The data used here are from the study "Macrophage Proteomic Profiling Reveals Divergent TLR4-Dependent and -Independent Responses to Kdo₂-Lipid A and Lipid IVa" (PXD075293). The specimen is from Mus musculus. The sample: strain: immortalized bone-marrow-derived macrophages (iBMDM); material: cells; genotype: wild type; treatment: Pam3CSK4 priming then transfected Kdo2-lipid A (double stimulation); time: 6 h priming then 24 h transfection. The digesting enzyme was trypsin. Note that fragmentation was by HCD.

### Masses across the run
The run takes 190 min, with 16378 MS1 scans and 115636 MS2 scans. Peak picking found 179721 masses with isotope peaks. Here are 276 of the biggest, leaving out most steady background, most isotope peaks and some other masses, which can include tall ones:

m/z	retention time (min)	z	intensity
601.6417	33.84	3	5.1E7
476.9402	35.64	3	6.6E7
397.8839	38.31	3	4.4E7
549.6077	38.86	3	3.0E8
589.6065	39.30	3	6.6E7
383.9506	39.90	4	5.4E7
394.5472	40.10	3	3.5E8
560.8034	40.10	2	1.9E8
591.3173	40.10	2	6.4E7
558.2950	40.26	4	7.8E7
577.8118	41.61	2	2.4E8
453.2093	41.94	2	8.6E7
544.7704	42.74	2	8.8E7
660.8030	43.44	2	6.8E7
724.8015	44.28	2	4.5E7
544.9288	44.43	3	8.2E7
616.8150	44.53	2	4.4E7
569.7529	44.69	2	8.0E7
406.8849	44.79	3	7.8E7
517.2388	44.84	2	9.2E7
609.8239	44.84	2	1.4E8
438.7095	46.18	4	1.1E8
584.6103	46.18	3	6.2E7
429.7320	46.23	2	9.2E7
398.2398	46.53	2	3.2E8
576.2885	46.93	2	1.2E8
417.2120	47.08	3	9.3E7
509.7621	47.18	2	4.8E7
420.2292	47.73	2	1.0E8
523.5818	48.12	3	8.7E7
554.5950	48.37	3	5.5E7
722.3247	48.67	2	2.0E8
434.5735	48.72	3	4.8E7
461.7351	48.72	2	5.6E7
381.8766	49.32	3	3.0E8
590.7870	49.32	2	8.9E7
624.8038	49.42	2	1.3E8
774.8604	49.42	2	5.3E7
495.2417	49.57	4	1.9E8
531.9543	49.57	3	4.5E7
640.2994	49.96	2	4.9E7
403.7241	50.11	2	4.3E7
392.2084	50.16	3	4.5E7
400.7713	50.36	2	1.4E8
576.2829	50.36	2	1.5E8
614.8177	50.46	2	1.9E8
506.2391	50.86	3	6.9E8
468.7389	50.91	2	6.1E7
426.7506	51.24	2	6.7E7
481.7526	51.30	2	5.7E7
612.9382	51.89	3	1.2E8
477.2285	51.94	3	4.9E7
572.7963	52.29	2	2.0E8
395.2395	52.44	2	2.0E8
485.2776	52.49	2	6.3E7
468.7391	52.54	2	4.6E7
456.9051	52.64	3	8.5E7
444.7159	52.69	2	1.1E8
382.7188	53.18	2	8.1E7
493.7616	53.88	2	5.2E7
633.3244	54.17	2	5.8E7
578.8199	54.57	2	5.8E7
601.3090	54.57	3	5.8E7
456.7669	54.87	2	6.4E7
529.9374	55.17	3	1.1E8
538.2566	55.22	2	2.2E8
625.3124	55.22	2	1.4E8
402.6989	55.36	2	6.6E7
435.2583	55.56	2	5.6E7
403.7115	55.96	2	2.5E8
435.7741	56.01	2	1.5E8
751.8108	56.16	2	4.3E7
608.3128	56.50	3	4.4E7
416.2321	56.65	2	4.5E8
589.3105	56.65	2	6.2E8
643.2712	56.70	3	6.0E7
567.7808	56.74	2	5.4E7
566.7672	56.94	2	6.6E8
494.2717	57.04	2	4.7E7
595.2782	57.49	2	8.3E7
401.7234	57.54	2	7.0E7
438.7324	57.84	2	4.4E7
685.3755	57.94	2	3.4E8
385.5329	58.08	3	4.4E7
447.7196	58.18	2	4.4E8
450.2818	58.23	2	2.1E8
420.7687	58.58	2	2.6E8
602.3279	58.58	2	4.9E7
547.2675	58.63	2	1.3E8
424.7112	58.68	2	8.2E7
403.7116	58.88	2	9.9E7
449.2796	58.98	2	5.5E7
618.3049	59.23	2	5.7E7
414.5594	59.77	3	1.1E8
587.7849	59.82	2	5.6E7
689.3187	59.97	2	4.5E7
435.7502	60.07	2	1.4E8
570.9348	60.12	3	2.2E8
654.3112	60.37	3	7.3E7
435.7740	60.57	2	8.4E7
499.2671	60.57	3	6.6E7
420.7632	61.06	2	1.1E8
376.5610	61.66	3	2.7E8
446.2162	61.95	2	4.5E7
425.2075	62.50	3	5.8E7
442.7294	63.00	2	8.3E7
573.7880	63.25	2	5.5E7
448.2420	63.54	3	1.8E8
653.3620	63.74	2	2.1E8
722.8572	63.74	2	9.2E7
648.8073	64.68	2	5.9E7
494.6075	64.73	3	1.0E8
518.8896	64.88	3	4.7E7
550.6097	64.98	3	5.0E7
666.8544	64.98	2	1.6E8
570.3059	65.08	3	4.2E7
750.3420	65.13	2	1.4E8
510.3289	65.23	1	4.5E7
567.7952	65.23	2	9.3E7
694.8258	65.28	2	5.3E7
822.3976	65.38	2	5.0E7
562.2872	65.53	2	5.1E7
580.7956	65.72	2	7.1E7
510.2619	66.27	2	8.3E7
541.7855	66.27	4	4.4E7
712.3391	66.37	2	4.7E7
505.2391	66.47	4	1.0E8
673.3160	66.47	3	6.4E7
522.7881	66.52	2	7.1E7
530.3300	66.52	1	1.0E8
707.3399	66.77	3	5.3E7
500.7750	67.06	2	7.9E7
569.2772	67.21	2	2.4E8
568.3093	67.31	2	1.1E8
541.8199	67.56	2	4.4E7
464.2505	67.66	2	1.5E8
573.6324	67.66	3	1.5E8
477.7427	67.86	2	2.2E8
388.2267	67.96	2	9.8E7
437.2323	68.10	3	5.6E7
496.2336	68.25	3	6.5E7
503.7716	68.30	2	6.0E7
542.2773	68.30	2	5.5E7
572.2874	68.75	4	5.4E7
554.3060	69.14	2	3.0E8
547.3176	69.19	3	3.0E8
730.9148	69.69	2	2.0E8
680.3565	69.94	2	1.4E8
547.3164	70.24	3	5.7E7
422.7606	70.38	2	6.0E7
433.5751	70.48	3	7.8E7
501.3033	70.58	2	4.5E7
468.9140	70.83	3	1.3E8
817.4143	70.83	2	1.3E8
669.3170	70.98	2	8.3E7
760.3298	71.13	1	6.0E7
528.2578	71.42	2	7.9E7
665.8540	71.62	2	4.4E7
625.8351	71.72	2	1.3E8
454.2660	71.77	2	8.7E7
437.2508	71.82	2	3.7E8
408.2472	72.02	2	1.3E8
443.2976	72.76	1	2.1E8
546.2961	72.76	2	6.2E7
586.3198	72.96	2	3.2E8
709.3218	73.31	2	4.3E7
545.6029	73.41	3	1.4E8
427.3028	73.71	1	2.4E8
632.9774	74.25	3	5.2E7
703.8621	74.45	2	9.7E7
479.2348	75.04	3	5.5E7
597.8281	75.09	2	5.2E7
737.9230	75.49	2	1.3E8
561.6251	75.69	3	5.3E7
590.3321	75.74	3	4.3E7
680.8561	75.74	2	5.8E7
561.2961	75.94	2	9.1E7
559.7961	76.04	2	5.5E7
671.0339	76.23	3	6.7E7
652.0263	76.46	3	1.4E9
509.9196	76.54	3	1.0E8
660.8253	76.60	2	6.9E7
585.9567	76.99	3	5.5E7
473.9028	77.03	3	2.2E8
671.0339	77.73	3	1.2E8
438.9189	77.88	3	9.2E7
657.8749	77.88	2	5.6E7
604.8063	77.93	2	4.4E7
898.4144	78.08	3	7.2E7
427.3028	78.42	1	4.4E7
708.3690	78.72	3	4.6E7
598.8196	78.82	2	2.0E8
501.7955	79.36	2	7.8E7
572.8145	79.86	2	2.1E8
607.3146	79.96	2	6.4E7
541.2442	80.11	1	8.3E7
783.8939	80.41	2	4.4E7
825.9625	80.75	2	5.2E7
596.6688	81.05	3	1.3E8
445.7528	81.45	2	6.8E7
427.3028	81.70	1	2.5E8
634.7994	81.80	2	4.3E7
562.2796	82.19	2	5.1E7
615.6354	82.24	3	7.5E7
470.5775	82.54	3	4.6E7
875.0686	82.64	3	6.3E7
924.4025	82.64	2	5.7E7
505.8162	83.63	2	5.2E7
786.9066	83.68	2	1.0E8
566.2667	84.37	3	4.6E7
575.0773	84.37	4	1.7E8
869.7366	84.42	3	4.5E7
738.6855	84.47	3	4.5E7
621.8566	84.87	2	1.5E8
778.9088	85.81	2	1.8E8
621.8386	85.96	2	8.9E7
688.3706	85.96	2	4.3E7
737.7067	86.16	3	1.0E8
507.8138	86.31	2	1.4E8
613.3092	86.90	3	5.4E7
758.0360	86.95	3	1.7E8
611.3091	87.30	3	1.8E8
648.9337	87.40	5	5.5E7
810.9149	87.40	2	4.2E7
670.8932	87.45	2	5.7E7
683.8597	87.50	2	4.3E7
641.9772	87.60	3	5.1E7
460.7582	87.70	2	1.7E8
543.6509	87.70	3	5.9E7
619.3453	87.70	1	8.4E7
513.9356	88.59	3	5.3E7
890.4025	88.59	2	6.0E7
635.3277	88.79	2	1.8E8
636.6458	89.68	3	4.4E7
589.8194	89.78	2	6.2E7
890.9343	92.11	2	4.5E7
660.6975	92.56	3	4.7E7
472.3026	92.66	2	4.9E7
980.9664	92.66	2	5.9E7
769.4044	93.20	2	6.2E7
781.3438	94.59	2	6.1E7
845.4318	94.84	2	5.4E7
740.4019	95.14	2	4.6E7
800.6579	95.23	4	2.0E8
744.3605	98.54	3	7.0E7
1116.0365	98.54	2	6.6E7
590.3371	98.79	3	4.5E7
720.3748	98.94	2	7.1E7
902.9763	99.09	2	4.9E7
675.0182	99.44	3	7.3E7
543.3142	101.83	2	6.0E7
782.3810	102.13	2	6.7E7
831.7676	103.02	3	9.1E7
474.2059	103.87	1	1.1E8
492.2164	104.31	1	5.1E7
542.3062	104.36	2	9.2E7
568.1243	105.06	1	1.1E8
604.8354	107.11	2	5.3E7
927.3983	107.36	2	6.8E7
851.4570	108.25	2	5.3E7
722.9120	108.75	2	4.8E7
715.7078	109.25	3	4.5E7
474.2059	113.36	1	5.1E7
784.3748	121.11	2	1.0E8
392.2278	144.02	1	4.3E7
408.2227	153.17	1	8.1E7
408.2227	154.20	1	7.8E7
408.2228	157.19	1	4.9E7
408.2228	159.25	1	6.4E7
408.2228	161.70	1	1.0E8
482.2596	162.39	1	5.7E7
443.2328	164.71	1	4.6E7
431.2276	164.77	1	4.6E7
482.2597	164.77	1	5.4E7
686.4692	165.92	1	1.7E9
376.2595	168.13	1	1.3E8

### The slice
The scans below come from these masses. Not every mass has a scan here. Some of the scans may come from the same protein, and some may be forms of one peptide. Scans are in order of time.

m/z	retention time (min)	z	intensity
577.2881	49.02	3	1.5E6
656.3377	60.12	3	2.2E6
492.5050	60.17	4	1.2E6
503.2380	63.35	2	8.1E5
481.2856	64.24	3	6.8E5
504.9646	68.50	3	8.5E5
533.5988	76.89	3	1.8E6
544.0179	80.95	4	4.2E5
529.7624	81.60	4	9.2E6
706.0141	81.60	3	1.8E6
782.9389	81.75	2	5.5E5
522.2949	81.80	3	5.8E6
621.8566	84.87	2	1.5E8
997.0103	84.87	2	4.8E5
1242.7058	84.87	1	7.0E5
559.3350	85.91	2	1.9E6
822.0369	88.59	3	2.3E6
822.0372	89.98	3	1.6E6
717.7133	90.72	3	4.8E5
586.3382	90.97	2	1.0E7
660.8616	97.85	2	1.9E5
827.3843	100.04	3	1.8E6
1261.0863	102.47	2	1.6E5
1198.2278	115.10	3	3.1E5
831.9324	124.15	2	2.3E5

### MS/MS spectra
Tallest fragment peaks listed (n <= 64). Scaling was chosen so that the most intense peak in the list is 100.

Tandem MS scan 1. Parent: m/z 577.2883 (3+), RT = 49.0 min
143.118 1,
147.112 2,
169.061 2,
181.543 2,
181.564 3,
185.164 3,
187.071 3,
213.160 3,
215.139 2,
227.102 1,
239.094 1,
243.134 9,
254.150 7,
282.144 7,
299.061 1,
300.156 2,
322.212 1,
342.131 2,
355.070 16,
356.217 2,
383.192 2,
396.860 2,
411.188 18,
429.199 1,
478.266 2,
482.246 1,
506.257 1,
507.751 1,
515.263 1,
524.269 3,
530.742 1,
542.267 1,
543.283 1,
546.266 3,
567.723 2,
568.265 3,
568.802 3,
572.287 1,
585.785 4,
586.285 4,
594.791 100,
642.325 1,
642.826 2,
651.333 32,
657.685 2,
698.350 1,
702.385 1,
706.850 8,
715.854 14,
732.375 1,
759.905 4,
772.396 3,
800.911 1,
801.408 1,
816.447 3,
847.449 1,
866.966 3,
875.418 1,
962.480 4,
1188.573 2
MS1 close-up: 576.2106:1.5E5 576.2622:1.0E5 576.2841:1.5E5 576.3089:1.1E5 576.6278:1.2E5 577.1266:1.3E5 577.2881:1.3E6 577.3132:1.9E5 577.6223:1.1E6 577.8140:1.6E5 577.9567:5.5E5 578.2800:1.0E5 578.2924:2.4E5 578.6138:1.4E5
Peptide call: EGLELPEDEEEK[+57.0215]KK
Posterior probability: 0.20
Other candidates: EGLELPEDEEEKK[+57.0215]K, probability 0.20; EGLELPEDEE[+57.0215]EKKK, probability 0.10; EGLELPEDEEE[+57.0215]KKK, probability 0.10; none of these, probability 0.40
Positional isomers that this scan does not fully resolve.
From: Heat shock protein HSP 90-beta (Hsp90ab1, P11499) (or a close relative), if the peptide is right
Annotated peaks for the first candidate: y1 at 147.112, b2-H2O at 169.061, b2 at 187.071, internal LE-CO at 215.139, internal PE at 227.102, internal LE at 243.134, b3-H2O at 282.144, b3 at 300.156, internal PED at 342.131, internal LEL at 356.217, b4-H2O at 411.188, b4 at 429.199, y12^3 at 515.263, b5-H2O at 524.269, y8^2 at 546.266, y9-H2O^2 at 585.785, y9-H2O^2+i at 586.285, y9^2 at 594.791, y10-H2O^2 at 642.325, y10-NH3^2 at 642.826, y10^2 at 651.333, y11-H2O^2 at 706.850, y11^2 at 715.854, y12^2 at 772.396, y13^2 at 800.911, y13^2+i at 801.408, y6 at 847.449, y7 at 962.480, y9 at 1188.573

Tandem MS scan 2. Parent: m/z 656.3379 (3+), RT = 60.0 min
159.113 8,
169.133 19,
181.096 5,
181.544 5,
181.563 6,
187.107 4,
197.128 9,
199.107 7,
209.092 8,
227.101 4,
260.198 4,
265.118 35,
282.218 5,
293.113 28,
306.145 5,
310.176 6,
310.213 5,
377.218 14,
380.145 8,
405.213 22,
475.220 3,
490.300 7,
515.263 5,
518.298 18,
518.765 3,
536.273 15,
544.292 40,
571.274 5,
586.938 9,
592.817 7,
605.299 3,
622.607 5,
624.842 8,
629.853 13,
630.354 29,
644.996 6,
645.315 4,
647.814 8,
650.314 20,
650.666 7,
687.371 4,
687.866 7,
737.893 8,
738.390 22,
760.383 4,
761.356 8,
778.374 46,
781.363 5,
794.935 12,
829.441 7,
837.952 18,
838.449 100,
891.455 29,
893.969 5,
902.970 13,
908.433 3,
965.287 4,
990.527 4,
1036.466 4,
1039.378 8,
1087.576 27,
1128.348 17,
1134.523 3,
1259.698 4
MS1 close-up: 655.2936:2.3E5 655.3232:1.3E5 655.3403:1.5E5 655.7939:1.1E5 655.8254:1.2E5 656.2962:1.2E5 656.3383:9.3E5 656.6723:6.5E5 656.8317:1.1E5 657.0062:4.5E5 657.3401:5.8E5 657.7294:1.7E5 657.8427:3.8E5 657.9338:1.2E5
Peptide call: YESLTDPSKLDSGK[+57.0215]ELK
Posterior probability: 0.15
Other candidates: YESLTDPSK[+57.0215]LDSGKELK, probability 0.10; YESLTDPSKLDSGKE[+57.0215]LK, probability 0.05; YESLTDPSKLD[+57.0215]SGKELK, probability 0.05; none of these, probability 0.65
Positional isomers that this scan does not fully resolve.
From: Heat shock protein HSP 90-beta (Hsp90ab1, P11499), if the peptide is right
Annotated peaks for the first candidate: y2 at 260.198, a2 at 265.118, b2 at 293.113, b3 at 380.145, b4-H2O at 475.220, y11^2 at 629.853, precursor-NH3^3 at 650.666, y12^2 at 687.371, y13^2 at 737.893, b14-NH3^2 at 781.363, y15-NH3^2 at 829.441, y15^2 at 837.952, y16-NH3^2 at 893.969

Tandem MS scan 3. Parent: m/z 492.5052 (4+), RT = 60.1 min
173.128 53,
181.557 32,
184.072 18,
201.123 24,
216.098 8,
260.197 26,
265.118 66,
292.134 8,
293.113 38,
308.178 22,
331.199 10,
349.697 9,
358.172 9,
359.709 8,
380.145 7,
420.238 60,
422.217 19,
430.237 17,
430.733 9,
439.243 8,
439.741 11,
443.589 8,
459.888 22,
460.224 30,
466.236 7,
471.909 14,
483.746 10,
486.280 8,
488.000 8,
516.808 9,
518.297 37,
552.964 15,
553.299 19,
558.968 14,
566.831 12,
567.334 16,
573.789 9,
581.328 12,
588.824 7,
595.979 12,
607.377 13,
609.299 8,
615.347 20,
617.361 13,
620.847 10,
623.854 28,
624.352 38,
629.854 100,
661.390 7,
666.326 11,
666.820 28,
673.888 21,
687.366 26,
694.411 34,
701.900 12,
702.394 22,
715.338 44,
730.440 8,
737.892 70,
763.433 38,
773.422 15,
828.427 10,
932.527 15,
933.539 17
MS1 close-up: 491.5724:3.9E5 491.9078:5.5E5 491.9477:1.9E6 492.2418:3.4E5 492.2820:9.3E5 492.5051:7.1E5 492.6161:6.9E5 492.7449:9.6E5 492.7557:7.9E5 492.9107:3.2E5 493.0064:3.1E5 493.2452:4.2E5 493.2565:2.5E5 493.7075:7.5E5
Peptide call: YESLTDPSK[+57.0215]LDSGKELK
Posterior probability: 0.45
Other candidates: YESLTDPSKLD[+57.0215]SGKELK, probability 0.20; none of these, probability 0.35
Positional isomers that this scan does not fully resolve.
From: Heat shock protein HSP 90-beta (Hsp90ab1, P11499), if the peptide is right
Annotated peaks for the first candidate: y2 at 260.197, a2 at 265.118, b2 at 293.113, y6^2 at 331.199, b3 at 380.145, y11^3 at 420.238, precursor-H2O^4 at 488.000, y15^3 at 558.968, y10^2 at 581.328, y11-H2O^2 at 620.847, y11^2 at 629.854, y6 at 661.390, y12^2 at 687.366, y13^2 at 737.892

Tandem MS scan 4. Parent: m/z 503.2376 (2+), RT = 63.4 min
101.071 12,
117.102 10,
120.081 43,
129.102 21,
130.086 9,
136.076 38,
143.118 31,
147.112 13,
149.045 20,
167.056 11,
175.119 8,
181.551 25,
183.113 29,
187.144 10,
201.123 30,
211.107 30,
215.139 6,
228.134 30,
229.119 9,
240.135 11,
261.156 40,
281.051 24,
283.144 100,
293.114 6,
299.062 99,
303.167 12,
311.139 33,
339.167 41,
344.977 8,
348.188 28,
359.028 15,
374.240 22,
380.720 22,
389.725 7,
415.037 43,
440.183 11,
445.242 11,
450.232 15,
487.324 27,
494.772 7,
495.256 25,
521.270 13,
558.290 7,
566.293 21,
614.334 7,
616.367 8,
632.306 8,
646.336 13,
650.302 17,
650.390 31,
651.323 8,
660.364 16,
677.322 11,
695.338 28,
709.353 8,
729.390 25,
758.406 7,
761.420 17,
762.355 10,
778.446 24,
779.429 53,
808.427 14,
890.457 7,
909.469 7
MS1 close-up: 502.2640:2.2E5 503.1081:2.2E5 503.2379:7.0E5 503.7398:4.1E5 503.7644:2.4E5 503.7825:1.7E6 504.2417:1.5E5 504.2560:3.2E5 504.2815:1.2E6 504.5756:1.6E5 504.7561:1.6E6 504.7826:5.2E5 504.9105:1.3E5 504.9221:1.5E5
Peptide call: FYEAFSKN
Posterior probability: 0.98
From: Heat shock protein HSP 90-beta (Hsp90ab1, P11499)
Annotated peaks: F immonium at 120.081, Y immonium at 136.076, y2 at 261.156, a2 at 283.144, b2 at 311.139, y6-H2O^2 at 339.167, y3 at 348.188, b3 at 440.183, y4 at 495.256, y5 at 566.293, y6-H2O at 677.322, y6 at 695.338

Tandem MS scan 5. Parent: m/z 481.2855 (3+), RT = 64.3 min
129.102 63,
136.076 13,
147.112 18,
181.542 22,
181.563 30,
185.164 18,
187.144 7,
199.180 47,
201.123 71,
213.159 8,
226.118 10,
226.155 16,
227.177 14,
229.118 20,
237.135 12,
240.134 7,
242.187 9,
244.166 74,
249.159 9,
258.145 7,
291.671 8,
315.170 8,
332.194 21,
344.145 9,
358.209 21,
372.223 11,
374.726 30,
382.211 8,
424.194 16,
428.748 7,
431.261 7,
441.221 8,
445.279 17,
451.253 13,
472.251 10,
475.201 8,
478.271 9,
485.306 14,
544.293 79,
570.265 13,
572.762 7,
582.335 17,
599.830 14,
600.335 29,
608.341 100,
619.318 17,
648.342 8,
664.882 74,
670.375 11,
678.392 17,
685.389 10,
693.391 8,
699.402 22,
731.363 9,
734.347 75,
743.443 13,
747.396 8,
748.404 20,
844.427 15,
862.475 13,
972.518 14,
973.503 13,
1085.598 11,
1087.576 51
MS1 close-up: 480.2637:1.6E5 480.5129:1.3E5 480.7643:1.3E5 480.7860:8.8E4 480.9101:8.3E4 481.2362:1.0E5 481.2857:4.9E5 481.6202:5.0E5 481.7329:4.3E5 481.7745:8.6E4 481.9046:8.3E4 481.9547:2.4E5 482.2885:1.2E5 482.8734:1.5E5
Peptide call: IIKPQYVDQIPK
Posterior probability: 0.99
From: ATP-binding cassette sub-family E member 1 (Abce1, P61222)
Annotated peaks: y1-H2O at 129.102, Y immonium at 136.076, y1 at 147.112, a2 at 199.180, internal PQ at 226.118, y2-H2O at 226.155, b2 at 227.177, internal IK at 242.187, y2 at 244.166, b6^2 at 372.223, y4 at 485.306, y9^2 at 544.293, y10-NH3^2 at 599.830, y5 at 600.335, y10^2 at 608.341, y11^2 at 664.882, y6 at 699.402, b6 at 743.443, y8-H2O at 972.518, y8-NH3 at 973.503, b9 at 1085.598, y9 at 1087.576

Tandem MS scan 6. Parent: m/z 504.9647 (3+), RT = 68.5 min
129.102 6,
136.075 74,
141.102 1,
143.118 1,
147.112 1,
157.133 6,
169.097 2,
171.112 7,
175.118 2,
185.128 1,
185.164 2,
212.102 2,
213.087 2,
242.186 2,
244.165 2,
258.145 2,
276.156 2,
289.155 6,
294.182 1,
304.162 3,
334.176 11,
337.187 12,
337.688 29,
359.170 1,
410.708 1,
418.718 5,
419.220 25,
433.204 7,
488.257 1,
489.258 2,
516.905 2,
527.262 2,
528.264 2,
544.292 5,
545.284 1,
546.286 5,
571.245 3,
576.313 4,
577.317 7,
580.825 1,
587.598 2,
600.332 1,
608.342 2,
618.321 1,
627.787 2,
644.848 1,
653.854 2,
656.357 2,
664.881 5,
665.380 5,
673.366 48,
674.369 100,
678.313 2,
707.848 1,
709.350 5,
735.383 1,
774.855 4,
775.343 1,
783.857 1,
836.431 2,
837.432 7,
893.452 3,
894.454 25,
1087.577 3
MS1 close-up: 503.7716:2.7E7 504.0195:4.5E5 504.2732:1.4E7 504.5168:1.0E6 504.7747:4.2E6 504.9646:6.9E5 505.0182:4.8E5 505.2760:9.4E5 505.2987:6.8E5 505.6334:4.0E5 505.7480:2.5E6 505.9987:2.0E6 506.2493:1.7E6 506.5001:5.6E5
Compared with scan 5, the neutral mass is about 71.04 Da heavier. Recurring here: that scan's y1, y2, y5, y9, y9^2, y10^2 and y11^2.
Peptide call: AIIKPQYVDQIPK
Posterior probability: 0.99
From: ATP-binding cassette sub-family E member 1 (Abce1, P61222)
Annotated peaks: y1-H2O at 129.102, Y immonium at 136.075, y1 at 147.112, a2 at 157.133, b2 at 185.128, y2 at 244.165, y9^2 at 544.292, y5 at 600.332, y10^2 at 608.342, y11^2 at 664.881, y11^2+i at 665.380, y9 at 1087.577
Probable second peptide in the scan: IGYPAPNFK [z=2] - b2 at 171.112, y2 at 294.182, b3 at 334.176, y5 at 576.313, y6 at 673.366, y7 at 836.431, y8 at 893.452

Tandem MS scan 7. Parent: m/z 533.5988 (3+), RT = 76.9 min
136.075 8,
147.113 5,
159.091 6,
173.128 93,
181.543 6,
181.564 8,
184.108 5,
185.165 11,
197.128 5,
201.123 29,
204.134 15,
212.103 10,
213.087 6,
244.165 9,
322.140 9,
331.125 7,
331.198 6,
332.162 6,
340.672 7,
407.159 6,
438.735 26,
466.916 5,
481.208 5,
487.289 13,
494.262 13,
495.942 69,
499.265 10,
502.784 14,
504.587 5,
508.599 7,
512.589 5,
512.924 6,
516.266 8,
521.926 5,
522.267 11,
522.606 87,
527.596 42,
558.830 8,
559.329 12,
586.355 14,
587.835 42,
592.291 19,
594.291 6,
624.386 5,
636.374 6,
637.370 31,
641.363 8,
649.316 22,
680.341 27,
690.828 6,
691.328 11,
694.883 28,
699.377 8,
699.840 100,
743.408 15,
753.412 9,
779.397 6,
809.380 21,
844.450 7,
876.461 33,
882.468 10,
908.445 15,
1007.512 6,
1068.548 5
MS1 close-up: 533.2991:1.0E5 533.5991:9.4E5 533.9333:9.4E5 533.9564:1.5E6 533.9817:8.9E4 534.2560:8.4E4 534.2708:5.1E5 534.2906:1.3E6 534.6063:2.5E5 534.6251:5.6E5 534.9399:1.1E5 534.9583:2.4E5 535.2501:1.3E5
Peptide call: SLTNDWEEHLQVK
Posterior probability: 0.99
From: a variant or close relative of Heat shock protein HSP 90-beta (Hsp90ab1, P11499)
Annotated peaks: y1 at 147.113, W immonium at 159.091, a2 at 173.128, b2 at 201.123, y4^2 at 244.165, internal TND at 331.125, y12^3 at 504.587, precursor-H2O^3 at 527.596, y9^2 at 592.291, y5 at 624.386, y10^2 at 649.316, y11-H2O^2 at 690.828, y11-NH3^2 at 691.328, y11^2 at 699.840, y7 at 882.468, y8 at 1068.548
Probable second peptide in the scan: NPDVGLKPVWYSPK [z=3] - b2 at 212.103, y3 at 331.198, y4 at 494.262, y5 at 680.341, y7 at 876.461

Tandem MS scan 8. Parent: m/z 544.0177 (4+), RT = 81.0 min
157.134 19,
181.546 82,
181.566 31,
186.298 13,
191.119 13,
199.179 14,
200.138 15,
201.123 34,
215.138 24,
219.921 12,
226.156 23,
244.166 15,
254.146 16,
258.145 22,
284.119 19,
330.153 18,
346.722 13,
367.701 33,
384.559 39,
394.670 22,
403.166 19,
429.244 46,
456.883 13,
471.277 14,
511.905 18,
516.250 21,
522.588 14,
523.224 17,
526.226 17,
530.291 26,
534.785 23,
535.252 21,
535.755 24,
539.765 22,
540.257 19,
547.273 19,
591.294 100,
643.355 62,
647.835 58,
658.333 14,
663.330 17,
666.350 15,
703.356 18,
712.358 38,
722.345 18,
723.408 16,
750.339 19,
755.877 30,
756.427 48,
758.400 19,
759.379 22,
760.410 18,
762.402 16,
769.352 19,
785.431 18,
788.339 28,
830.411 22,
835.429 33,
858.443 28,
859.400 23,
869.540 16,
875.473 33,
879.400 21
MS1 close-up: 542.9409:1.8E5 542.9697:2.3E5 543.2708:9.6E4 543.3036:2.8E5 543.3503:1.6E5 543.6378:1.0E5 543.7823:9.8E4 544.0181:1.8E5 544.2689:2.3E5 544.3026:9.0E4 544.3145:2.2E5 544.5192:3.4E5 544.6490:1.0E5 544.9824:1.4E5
Peptide call: C[+57.0215]LELFSELAEDK[+57.0215]ENYKK
Posterior probability: 0.10
Other candidates: C[+57.0215]LELFSELAEDKENYK[+57.0215]K, probability 0.10; C[+57.0215]LELFSELAEDKE[+57.0215]NYKK, probability 0.05; C[+57.0215]LELFSELAE[+57.0215]DKENYKK, probability 0.05; none of these, probability 0.70
Positional isomers that this scan does not fully resolve.
From: Heat shock protein HSP 90-beta (Hsp90ab1, P11499), if the peptide is right
Annotated peaks for the first candidate: b3 at 403.166, b4 at 516.250, internal ENYK at 535.252, precursor-NH3^4 at 539.765, y9^2 at 591.294, y10^2 at 647.835, y11-H2O^2 at 703.356, y11^2 at 712.358, y12^2 at 755.877, b14-H2O^2 at 859.400, b7 at 879.400

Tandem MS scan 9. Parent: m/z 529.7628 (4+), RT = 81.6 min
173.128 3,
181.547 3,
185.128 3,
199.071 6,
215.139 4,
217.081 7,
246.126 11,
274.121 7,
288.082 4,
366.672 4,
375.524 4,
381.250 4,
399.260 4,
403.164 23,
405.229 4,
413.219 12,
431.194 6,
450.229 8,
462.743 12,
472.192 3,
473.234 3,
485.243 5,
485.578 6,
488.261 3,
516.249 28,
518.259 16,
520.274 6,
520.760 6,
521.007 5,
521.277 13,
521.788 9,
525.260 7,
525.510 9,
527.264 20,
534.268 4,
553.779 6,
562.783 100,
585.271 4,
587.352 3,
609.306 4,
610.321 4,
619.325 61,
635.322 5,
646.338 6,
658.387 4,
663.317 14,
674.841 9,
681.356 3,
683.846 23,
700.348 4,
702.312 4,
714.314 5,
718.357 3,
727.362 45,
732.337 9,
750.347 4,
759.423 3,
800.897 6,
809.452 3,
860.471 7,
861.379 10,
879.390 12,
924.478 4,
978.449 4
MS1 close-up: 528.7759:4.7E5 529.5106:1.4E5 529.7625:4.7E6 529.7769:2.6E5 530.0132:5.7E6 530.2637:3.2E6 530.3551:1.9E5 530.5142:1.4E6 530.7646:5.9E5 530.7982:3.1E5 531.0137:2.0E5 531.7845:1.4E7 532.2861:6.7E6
Peptide call: C[+57.0215]LELFSELAEDKENYKK
Posterior probability: 0.99
From: Heat shock protein HSP 90-beta (Hsp90ab1, P11499)
Annotated peaks: internal LA at 185.128, internal SE-H2O at 199.071, internal SE at 217.081, a2 at 246.126, b2 at 274.121, y9^3 at 375.524, b3 at 403.164, y6^2 at 405.229, y10^3 at 413.219, y7^2 at 462.743, y12^3 at 485.243, y12^3+i at 485.578, b4 at 516.249, y8-H2O^2 at 518.259, precursor-H2O^4 at 525.260, precursor-NH3^4 at 525.510, y8^2 at 527.264, y13^3 at 534.268, y9-H2O^2 at 553.779, y9^2 at 562.783, y10-H2O^2 at 610.321, y10^2 at 619.325, a5 at 635.322, b5 at 663.317, y11-H2O^2 at 674.841, y5 at 681.356, y11^2 at 683.846, y12-H2O^2 at 718.357, y12^2 at 727.362, b6-H2O at 732.337, b6 at 750.347, y13^2 at 800.897, y6 at 809.452, b7-H2O at 861.379, b7 at 879.390, y7 at 924.478

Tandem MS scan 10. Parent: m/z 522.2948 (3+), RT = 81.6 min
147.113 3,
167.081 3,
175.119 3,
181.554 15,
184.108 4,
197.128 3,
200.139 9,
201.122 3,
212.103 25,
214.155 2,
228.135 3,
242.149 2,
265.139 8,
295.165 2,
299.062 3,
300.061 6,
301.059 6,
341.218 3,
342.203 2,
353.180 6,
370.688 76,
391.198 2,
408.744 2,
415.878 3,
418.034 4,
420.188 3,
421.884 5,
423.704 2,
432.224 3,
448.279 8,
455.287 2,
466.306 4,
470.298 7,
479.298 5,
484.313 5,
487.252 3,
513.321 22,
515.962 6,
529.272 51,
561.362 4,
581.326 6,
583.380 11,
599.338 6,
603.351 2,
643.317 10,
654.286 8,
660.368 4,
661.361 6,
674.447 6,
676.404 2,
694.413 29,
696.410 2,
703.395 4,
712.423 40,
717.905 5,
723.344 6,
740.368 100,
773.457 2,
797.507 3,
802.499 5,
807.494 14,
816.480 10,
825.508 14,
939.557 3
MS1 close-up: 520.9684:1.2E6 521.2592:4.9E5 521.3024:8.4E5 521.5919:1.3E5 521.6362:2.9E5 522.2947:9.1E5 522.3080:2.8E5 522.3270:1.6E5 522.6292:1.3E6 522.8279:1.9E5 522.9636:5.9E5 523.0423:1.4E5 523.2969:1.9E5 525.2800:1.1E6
Peptide call: ELKIDIIPNPQER
Posterior probability: 0.99
From: Heat shock protein HSP 90-beta (Hsp90ab1, P11499)
Annotated peaks: y1 at 175.119, internal PN-CO at 184.108, internal PN at 212.103, y4^2 at 265.139, internal IDI at 342.203, y6^2 at 370.688, y3 at 432.224, internal IDII at 455.287, b4-H2O at 466.306, internal LKID at 470.298, b4 at 484.313, y4 at 529.272, b5-H2O at 581.326, b5 at 599.338, y5 at 643.317, b6-H2O at 694.413, b6 at 712.423, y6-NH3 at 723.344, y6 at 740.368, b7-H2O at 807.494, b7 at 825.508

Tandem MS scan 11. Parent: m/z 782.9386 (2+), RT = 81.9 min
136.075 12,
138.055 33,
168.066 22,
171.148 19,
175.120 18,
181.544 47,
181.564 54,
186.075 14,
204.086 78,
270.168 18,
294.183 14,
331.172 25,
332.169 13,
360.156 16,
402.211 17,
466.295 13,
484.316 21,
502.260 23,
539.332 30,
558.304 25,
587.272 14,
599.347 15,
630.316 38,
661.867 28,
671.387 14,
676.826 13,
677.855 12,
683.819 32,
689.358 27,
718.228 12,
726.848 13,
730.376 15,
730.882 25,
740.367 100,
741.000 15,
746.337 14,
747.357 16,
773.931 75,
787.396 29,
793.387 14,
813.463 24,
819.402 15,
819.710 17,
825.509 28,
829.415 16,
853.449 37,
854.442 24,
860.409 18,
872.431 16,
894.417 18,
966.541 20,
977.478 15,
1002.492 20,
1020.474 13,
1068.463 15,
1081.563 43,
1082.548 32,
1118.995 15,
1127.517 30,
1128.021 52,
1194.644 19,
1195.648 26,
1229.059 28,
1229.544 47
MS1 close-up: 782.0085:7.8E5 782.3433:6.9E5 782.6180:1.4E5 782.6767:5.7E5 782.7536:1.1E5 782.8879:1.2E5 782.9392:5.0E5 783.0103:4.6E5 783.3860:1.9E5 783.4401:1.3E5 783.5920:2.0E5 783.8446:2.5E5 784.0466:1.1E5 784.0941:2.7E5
The same neutral mass as scan 10, at another charge and at about the same time. Recurring here: that scan's b4, b5, b7, y1 and y6.
Peptide call: ELKIDIIPNPQER
Posterior probability: 0.99
From: Heat shock protein HSP 90-beta (Hsp90ab1, P11499)
Annotated peaks: y1 at 175.120, b4-H2O at 466.295, b4 at 484.316, b5 at 599.347, y11^2 at 661.867, y6 at 740.367, precursor-H2O^2 at 773.931, b7 at 825.509, y7 at 853.449, y8 at 966.541, y9 at 1081.563, y10 at 1194.644, y10+i at 1195.648

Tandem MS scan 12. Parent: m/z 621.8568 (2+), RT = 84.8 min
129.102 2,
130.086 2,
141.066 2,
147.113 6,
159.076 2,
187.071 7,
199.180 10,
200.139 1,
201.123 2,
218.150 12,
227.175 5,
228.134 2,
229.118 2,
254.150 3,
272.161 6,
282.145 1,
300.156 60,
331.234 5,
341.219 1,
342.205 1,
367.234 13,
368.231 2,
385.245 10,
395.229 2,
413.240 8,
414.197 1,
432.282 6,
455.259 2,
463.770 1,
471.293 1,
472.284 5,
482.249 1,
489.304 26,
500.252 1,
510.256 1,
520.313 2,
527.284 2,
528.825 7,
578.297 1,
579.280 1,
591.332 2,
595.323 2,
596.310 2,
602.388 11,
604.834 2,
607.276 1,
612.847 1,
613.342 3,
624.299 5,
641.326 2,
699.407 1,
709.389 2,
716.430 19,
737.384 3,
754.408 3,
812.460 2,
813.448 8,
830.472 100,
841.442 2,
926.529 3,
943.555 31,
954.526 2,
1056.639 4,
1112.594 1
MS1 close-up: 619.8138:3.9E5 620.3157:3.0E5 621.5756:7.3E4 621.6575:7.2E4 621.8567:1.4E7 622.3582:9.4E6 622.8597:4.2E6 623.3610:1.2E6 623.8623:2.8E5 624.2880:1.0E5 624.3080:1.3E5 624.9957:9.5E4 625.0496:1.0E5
Peptide call: ADLINNLGTIAK
Posterior probability: 0.99
From: Heat shock protein HSP 90-beta (Hsp90ab1, P11499) (or a close relative)
Annotated peaks: y1-H2O at 129.102, y1-NH3 at 130.086, y1 at 147.113, a2 at 159.076, b2 at 187.071, internal LI-CO at 199.180, y2-H2O at 200.139, y2-NH3 at 201.123, y2 at 218.150, internal LI at 227.175, internal IN at 228.134, internal DL at 229.118, a3 at 272.161, b3-H2O at 282.145, b3 at 300.156, y3 at 331.234, internal LIN at 341.219, internal DLI at 342.205, a4 at 385.245, b4-H2O at 395.229, b4 at 413.240, y4 at 432.282, internal LINN at 455.259, y9-NH3^2 at 463.770, y5-H2O at 471.293, y9^2 at 472.284, y5 at 489.304, b5-NH3 at 510.256, y10-NH3^2 at 520.313, b5 at 527.284, y10^2 at 528.825, y6 at 602.388, precursor-H2O^2 at 612.847, precursor-NH3^2 at 613.342, b6-NH3 at 624.299, b6 at 641.326, y7-NH3 at 699.407, y7 at 716.430, b7-NH3 at 737.384, b7 at 754.408, y8-H2O at 812.460, y8-NH3 at 813.448, y8 at 830.472, y9-NH3 at 926.529, y9 at 943.555, y10 at 1056.639

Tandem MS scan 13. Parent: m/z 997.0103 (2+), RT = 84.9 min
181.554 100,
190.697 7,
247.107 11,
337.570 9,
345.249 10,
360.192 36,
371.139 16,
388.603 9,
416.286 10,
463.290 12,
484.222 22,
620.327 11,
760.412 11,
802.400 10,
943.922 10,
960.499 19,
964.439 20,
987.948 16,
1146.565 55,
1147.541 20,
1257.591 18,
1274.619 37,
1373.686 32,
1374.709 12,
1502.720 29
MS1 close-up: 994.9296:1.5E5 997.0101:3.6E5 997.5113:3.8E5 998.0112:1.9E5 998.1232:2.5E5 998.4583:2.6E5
Peptide call: YTLIEVQGEAESQEAVVK
Posterior probability: 0.90
From: Protein mono-ADP-ribosyltransferase PARP3 (Parp3, Q3ULW8)
Annotated peaks: b2-H2O at 247.107, y3 at 345.249, b3-H2O at 360.192, y4 at 416.286, b5 at 620.327, y7 at 760.412, y9 at 960.499, y11 at 1146.565, y12-NH3 at 1257.591, y12 at 1274.619, y13 at 1373.686, y14 at 1502.720

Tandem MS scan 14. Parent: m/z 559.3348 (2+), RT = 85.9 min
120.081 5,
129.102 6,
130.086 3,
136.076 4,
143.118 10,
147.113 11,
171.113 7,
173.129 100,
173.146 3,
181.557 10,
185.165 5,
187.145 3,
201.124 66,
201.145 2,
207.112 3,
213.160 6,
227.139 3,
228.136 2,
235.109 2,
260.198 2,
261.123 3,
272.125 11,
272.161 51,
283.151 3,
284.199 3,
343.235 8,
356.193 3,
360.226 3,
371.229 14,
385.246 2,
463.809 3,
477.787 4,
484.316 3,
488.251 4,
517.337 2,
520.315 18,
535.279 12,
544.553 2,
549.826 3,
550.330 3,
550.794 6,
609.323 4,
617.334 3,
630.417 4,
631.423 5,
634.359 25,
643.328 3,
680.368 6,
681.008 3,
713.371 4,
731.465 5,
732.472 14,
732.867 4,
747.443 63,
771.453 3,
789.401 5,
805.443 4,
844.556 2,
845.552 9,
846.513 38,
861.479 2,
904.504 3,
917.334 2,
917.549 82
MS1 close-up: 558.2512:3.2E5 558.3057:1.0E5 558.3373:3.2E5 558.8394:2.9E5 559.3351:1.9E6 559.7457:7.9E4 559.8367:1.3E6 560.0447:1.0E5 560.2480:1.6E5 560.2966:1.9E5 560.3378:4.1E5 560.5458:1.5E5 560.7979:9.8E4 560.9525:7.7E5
Peptide call: SLAVLNPYIK
Posterior probability: 0.99
From: ATP synthase peripheral stalk subunit OSCP, mitochondrial (Atp5po, Q9DB20)
Annotated peaks: y1-H2O at 129.102, y1-NH3 at 130.086, Y immonium at 136.076, internal AV-CO at 143.118, y1 at 147.113, internal AV at 171.113, a2 at 173.129, internal VL-CO at 185.165, b2 at 201.124, internal VL at 213.160, internal LN at 228.136, y2 at 260.198, internal PY at 261.123, b3 at 272.161, internal LAV at 284.199, a4 at 343.235, b4 at 371.229, b5 at 484.316, internal LNPY at 488.251, y4 at 520.315, precursor-H2O^2 at 550.330, y5-NH3 at 617.334, y5 at 634.359, y6 at 747.443, y7 at 846.513, y8 at 917.549

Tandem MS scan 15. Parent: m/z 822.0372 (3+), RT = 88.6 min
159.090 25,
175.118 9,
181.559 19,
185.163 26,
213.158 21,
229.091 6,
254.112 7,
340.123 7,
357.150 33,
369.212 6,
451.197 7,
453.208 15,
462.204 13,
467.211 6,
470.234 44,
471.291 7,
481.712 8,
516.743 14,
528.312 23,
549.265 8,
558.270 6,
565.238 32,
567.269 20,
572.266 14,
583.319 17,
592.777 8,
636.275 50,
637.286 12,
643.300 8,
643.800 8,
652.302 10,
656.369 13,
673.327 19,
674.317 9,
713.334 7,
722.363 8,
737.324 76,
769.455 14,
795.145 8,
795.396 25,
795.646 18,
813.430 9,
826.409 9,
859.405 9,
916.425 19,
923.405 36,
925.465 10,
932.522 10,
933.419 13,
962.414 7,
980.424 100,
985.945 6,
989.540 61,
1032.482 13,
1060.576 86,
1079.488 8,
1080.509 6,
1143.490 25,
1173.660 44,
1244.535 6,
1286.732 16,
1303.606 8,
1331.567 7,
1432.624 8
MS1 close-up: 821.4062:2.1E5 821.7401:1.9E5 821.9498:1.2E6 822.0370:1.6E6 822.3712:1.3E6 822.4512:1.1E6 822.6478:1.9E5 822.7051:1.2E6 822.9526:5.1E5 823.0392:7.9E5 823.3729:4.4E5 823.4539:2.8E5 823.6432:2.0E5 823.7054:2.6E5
Peptide call: LVSSP[+15.9949]C[+57.0215]C[+57.0215]IVTSTYGWTANM[+15.9949]ER
Posterior probability: 0.75
Other candidates: none of these, probability 0.25
From: Heat shock protein HSP 90-beta (Hsp90ab1, P11499), if the peptide is right
Annotated peaks: W immonium at 159.090, y1 at 175.118, a2 at 185.163, b2 at 213.158, b4-H2O at 369.212, y3 at 451.197, y7^2 at 462.204, y8-H2O^2 at 481.712, y4 at 565.238, y5 at 636.275, y6-CH4SO at 673.327, y6 at 737.324, y7-CH4SO at 859.405, y8-CH4SO at 916.425, y7 at 923.405, b8 at 933.419, y8-H2O at 962.414, y8 at 980.424, b9 at 1032.482, y9-CH4SO at 1079.488, y9 at 1143.490, y10 at 1244.535, b12-H2O at 1303.606, y11 at 1331.567, y12 at 1432.624

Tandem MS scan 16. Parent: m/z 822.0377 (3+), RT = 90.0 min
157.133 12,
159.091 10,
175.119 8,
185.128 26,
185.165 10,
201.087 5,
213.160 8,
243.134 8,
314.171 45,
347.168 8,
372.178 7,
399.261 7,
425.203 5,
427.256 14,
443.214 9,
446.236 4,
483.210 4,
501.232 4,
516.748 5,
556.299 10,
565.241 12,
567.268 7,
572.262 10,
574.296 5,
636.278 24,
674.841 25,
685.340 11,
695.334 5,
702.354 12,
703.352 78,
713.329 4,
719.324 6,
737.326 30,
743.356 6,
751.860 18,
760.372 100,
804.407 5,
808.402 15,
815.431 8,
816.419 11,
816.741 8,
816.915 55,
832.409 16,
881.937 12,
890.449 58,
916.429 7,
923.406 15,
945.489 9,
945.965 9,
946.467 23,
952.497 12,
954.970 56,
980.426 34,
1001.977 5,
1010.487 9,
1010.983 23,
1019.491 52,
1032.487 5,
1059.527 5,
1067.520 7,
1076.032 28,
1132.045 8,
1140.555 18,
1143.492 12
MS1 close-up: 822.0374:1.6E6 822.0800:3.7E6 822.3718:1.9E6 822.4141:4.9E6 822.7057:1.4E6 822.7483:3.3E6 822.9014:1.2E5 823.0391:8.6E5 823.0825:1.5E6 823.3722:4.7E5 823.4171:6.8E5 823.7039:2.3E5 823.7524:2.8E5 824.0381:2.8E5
Peptide call: LVSSP[+15.9949]C[+57.0215]C[+57.0215]IVTSTYGWTANM[+15.9949]ER
Posterior probability: 0.35
Other candidates: none of these, probability 0.65
From: Heat shock protein HSP 90-beta (Hsp90ab1, P11499), if the peptide is right
Annotated peaks: W immonium at 159.091, y1 at 175.119, a2 at 185.165, b2 at 213.160, y4 at 565.241, y5 at 636.278, y6 at 737.326, y8-CH4SO at 916.429, y7 at 923.406, y8 at 980.426, b9 at 1032.487, y9 at 1143.492

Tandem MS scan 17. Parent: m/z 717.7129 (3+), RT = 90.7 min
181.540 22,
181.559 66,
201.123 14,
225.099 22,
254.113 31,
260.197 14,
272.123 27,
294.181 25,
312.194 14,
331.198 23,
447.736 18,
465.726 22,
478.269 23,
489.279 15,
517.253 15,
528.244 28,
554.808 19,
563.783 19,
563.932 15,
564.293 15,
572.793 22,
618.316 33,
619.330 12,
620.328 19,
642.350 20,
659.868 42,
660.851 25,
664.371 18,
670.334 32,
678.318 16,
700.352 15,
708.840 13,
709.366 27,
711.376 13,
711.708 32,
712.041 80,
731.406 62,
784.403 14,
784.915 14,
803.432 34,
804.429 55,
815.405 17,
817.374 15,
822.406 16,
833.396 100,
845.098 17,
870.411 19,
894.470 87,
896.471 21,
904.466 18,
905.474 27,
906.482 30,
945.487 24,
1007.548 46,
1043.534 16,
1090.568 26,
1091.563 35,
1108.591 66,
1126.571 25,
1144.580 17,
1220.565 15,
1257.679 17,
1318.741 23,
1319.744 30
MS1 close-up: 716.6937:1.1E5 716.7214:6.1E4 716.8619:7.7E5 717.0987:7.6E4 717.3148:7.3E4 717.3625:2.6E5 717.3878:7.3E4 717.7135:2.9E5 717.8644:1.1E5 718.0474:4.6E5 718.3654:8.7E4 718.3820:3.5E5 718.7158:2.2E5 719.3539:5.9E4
Peptide call: HSQFIGYPITLYLEK[+57.0215]ER
Posterior probability: 0.50
Other candidates: HSQFIGYPITLYLEKE[+57.0215]R, probability 0.25; none of these, probability 0.25
Positional isomers that this scan does not fully resolve.
From: Heat shock protein HSP 90-beta (Hsp90ab1, P11499), if the peptide is right
Annotated peaks for the first candidate: b2 at 225.099, internal PIT-H2O at 294.181, internal PIT at 312.194, y6^2 at 447.736, b8^2 at 465.726, y3 at 489.279, y8^2 at 554.808, b10-H2O^2 at 563.783, b10^2 at 572.793, y4 at 618.316, b11-H2O^2 at 620.328, y10^2 at 659.868, b6 at 670.334, precursor-H2O^3 at 711.708, precursor-NH3^3 at 712.041, y5 at 731.406, b7 at 833.396, y6 at 894.470, y7 at 1007.548, b9 at 1043.534, y8-NH3 at 1091.563, y8 at 1108.591, b10-H2O at 1126.571, b10 at 1144.580, b11 at 1257.679, y10 at 1318.741, y10+i at 1319.744

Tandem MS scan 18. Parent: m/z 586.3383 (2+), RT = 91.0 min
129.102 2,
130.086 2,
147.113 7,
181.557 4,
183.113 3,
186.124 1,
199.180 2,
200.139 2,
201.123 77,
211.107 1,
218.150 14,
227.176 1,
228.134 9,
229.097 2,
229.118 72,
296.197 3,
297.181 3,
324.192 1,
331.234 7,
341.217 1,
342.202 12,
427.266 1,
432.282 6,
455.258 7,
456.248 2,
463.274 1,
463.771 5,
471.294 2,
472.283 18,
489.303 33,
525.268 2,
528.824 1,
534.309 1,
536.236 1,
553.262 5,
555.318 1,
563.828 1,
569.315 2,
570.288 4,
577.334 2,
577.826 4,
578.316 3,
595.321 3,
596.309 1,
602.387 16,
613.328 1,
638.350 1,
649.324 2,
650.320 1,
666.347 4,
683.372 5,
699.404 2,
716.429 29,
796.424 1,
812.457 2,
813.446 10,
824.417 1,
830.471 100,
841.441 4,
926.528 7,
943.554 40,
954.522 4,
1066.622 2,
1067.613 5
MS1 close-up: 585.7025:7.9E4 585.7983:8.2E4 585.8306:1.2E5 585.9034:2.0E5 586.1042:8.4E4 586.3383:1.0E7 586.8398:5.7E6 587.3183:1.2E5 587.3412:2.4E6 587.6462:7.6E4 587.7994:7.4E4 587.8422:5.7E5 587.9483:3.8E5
Relative to scan 12, the neutral mass is about 71.04 Da lighter. The peaks in common include scan 12's y4, y5, y6, y7, y8, y9, y9^2 and y10^2. Moved by the same mass: that scan's b3 to 229.118 (b2 here), b4 to 342.202 (b3 here), b5 to 456.248 (b4 here), b6 to 570.288 (b5 here), b7 to 683.372 (b6 here).
Peptide call: DLINNLGTIAK
Posterior probability: 0.99
From: Heat shock protein HSP 90-beta (Hsp90ab1, P11499) (or a close relative)
Annotated peaks: y1-H2O at 129.102, y1-NH3 at 130.086, y1 at 147.113, internal LI-CO at 199.180, y2-H2O at 200.139, a2 at 201.123, b2-H2O at 211.107, y2 at 218.150, internal LI at 227.176, internal IN at 228.134, b2 at 229.118, b3-H2O at 324.192, y3 at 331.234, internal LIN at 341.217, b3 at 342.202, y4 at 432.282, internal LINN at 455.258, b4 at 456.248, y9-H2O^2 at 463.274, y9-NH3^2 at 463.771, y5-H2O at 471.294, y9^2 at 472.283, y5 at 489.303, y10^2 at 528.824, b5-NH3 at 553.262, b5 at 570.288, precursor-H2O^2 at 577.334, precursor-NH3^2 at 577.826, y6 at 602.387, b6-NH3 at 666.347, b6 at 683.372, y7-NH3 at 699.404, y7 at 716.429, y8-H2O at 812.457, y8-NH3 at 813.446, b8-NH3 at 824.417, y8 at 830.471, b8 at 841.441, y9-NH3 at 926.528, y9 at 943.554, b9 at 954.522

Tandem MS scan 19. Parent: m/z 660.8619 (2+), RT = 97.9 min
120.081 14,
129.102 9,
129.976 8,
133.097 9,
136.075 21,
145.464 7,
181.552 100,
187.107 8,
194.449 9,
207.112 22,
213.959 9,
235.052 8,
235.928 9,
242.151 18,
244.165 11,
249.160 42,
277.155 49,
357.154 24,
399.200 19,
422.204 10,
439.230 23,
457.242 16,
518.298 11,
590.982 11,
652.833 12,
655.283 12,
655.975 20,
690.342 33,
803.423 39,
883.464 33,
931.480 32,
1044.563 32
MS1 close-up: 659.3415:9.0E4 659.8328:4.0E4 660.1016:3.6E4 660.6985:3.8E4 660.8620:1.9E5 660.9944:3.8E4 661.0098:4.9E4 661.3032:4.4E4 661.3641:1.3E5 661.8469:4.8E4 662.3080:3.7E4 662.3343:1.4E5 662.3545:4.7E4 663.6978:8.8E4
Peptide call: YIIQLLEEGSR
Posterior probability: 0.90
From: Protein mono-ADP-ribosyltransferase PARP3 (Parp3, Q3ULW8)
Annotated peaks: Y immonium at 136.075, internal IQ at 242.151, a2 at 249.160, b2 at 277.155, y8-H2O^2 at 457.242, b4 at 518.298, y6 at 690.342, y7 at 803.423, y8 at 931.480, y9 at 1044.563

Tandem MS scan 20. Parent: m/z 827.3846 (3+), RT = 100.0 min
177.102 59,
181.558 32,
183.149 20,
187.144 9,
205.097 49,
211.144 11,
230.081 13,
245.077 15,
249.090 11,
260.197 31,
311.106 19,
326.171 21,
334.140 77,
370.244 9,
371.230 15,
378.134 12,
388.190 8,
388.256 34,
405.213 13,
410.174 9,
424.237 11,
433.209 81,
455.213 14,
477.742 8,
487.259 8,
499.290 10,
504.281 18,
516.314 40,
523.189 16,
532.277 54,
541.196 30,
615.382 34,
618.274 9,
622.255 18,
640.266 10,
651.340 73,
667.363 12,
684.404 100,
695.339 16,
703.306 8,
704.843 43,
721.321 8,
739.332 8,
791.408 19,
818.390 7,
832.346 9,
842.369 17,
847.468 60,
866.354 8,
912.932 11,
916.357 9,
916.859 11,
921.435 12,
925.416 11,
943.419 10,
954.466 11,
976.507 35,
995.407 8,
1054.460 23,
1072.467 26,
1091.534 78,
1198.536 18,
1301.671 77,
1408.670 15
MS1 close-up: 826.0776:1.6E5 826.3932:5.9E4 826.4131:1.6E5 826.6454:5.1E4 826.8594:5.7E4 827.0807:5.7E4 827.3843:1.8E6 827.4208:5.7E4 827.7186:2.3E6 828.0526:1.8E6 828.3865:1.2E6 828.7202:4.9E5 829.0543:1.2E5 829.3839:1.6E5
Peptide call: unidentified

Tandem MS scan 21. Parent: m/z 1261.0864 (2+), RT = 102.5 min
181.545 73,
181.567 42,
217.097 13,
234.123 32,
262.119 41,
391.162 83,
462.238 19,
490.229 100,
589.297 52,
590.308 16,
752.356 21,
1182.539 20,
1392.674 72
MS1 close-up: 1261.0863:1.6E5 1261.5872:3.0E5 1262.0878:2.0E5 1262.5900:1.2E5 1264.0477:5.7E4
Peptide call: [+57.0215]-GFEVVYM[+15.9949]TEPIDEYC[+57.0215]VQQLK
Posterior probability: 0.40
Other candidates: none of these, probability 0.60
From: Heat shock protein HSP 90-beta (Hsp90ab1, P11499), if the peptide is right
Annotated peaks: a2 at 234.123, b2 at 262.119, b3 at 391.162, b4 at 490.229, b5 at 589.297, b6 at 752.356, y9 at 1182.539, y11 at 1392.674

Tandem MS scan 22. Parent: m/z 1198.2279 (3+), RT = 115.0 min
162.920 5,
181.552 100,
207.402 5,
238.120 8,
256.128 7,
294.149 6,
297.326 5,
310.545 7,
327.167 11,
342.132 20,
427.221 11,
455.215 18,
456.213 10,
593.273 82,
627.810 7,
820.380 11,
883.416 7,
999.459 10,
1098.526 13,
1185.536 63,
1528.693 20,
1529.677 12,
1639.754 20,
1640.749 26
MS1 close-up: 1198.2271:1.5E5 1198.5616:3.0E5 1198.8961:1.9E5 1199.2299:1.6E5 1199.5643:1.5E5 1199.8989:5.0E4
Peptide call: [+57.0215]-LGLGIDEDEVTAEEPSAAVPDEIPPLEGDEDASR
Posterior probability: 0.15
Other candidates: LGLGIDE[+57.0215]DEVTAEEPSAAVPDEIPPLEGDEDASR, probability 0.05; LGLGIDEDE[+57.0215]VTAEEPSAAVPDEIPPLEGDEDASR, probability 0.05; none of these, probability 0.75
Positional isomers that this scan does not fully resolve.
From: Heat shock protein HSP 90-beta (Hsp90ab1, P11499), if the peptide is right
Annotated peaks for the first candidate: internal PSA-H2O at 238.120, internal PSA at 256.128, internal PSAA at 327.167, internal PDE at 342.132, internal PDEI at 455.215, y11^2 at 593.273, y15^2 at 820.380, b9 at 999.459, b10 at 1098.526, y11 at 1185.536, b14 at 1528.693, y15 at 1639.754, y15+i at 1640.749

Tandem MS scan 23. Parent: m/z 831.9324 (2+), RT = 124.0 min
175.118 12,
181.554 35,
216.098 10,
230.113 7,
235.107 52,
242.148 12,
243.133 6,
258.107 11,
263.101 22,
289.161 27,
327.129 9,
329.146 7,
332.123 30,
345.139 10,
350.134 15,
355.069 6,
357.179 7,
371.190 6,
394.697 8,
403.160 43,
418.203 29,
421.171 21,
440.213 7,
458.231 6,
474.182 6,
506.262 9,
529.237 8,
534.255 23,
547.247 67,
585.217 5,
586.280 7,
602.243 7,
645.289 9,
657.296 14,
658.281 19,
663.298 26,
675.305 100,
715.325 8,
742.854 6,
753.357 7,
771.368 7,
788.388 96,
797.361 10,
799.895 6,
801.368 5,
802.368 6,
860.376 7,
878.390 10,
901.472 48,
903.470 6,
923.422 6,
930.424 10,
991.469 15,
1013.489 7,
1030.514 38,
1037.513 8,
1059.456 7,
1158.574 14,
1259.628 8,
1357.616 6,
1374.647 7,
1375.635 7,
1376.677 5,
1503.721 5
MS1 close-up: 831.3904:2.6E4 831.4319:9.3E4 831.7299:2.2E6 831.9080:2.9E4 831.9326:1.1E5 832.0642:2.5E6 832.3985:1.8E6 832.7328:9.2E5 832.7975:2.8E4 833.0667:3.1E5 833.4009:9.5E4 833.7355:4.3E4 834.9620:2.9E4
Peptide call: unassigned
Seems to contain ions of: DFSALESQLQDTQELLQEENR [z=3] - y1 at 175.118, b2 at 263.101, y2 at 289.161, b3 at 350.134, y3 at 418.203, b4 at 421.171, b5 at 534.255, y4 at 547.247, b6 at 663.298, y5 at 675.305, y6 at 788.388, b8 at 878.390, y7 at 901.472, b9 at 991.469, y8 at 1030.514, y9 at 1158.574, y10 at 1259.628, y11 at 1374.647

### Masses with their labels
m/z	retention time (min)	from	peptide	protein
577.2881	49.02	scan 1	EGLELPEDEEEK[+57.0215]KK (only a guess)	Hsp90ab1 (or a close relative), if the peptide is right
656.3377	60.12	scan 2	YESLTDPSKLDSGK[+57.0215]ELK (only a guess)	Hsp90ab1, if the peptide is right
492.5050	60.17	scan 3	YESLTDPSK[+57.0215]LDSGKELK (only a guess)	Hsp90ab1, if the peptide is right
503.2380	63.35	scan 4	FYEAFSKN	Hsp90ab1
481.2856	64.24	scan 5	IIKPQYVDQIPK	Abce1
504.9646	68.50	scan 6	AIIKPQYVDQIPK	Abce1
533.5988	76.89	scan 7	SLTNDWEEHLQVK	a variant or close relative of Hsp90ab1
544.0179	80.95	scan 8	C[+57.0215]LELFSELAEDK[+57.0215]ENYKK (only a guess)	Hsp90ab1, if the peptide is right
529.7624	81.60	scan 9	C[+57.0215]LELFSELAEDKENYKK	Hsp90ab1
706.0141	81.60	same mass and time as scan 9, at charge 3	C[+57.0215]LELFSELAEDKENYKK	Hsp90ab1
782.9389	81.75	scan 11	ELKIDIIPNPQER	Hsp90ab1
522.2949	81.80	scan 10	ELKIDIIPNPQER	Hsp90ab1
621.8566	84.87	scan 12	ADLINNLGTIAK	Hsp90ab1 (or a close relative)
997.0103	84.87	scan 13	YTLIEVQGEAESQEAVVK	Parp3
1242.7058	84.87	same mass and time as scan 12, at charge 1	ADLINNLGTIAK	Hsp90ab1 (or a close relative)
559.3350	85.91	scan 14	SLAVLNPYIK	Atp5po
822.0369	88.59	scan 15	LVSSP[+15.9949]C[+57.0215]C[+57.0215]IVTSTYGWTANM[+15.9949]ER (uncertain)	Hsp90ab1, if the peptide is right
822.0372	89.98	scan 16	LVSSP[+15.9949]C[+57.0215]C[+57.0215]IVTSTYGWTANM[+15.9949]ER (only a guess)	Hsp90ab1, if the peptide is right
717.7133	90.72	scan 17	HSQFIGYPITLYLEK[+57.0215]ER (only a guess)	Hsp90ab1, if the peptide is right
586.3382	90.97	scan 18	DLINNLGTIAK	Hsp90ab1 (or a close relative)
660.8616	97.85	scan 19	YIIQLLEEGSR	Parp3
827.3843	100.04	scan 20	unlabelled	-
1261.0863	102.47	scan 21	[+57.0215]-GFEVVYM[+15.9949]TEPIDEYC[+57.0215]VQQLK (only a guess)	Hsp90ab1, if the peptide is right
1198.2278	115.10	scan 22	[+57.0215]-LGLGIDEDEVTAEEPSAAVPDEIPPLEGDEDASR (only a guess)	Hsp90ab1, if the peptide is right
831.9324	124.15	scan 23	unlabelled	-

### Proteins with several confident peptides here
- Scans 4, 7, 9, 10, 11, 12 and 18: 6 peptides of Heat shock protein HSP 90-beta (Hsp90ab1, P11499) or of its close relatives. Scans 1, 2, 3, 8, 15, 16, 17, 21 and 22 may belong here too.
- Scans 5 and 6: 2 peptides of ATP-binding cassette sub-family E member 1 (Abce1, P61222). These scans cover residues 166-178 of its 599 residues.
- Scans 13 and 19: 2 peptides of Protein mono-ADP-ribosyltransferase PARP3 (Parp3, Q3ULW8). These scans cover residues 81-91 and 147-164 of its 533 residues.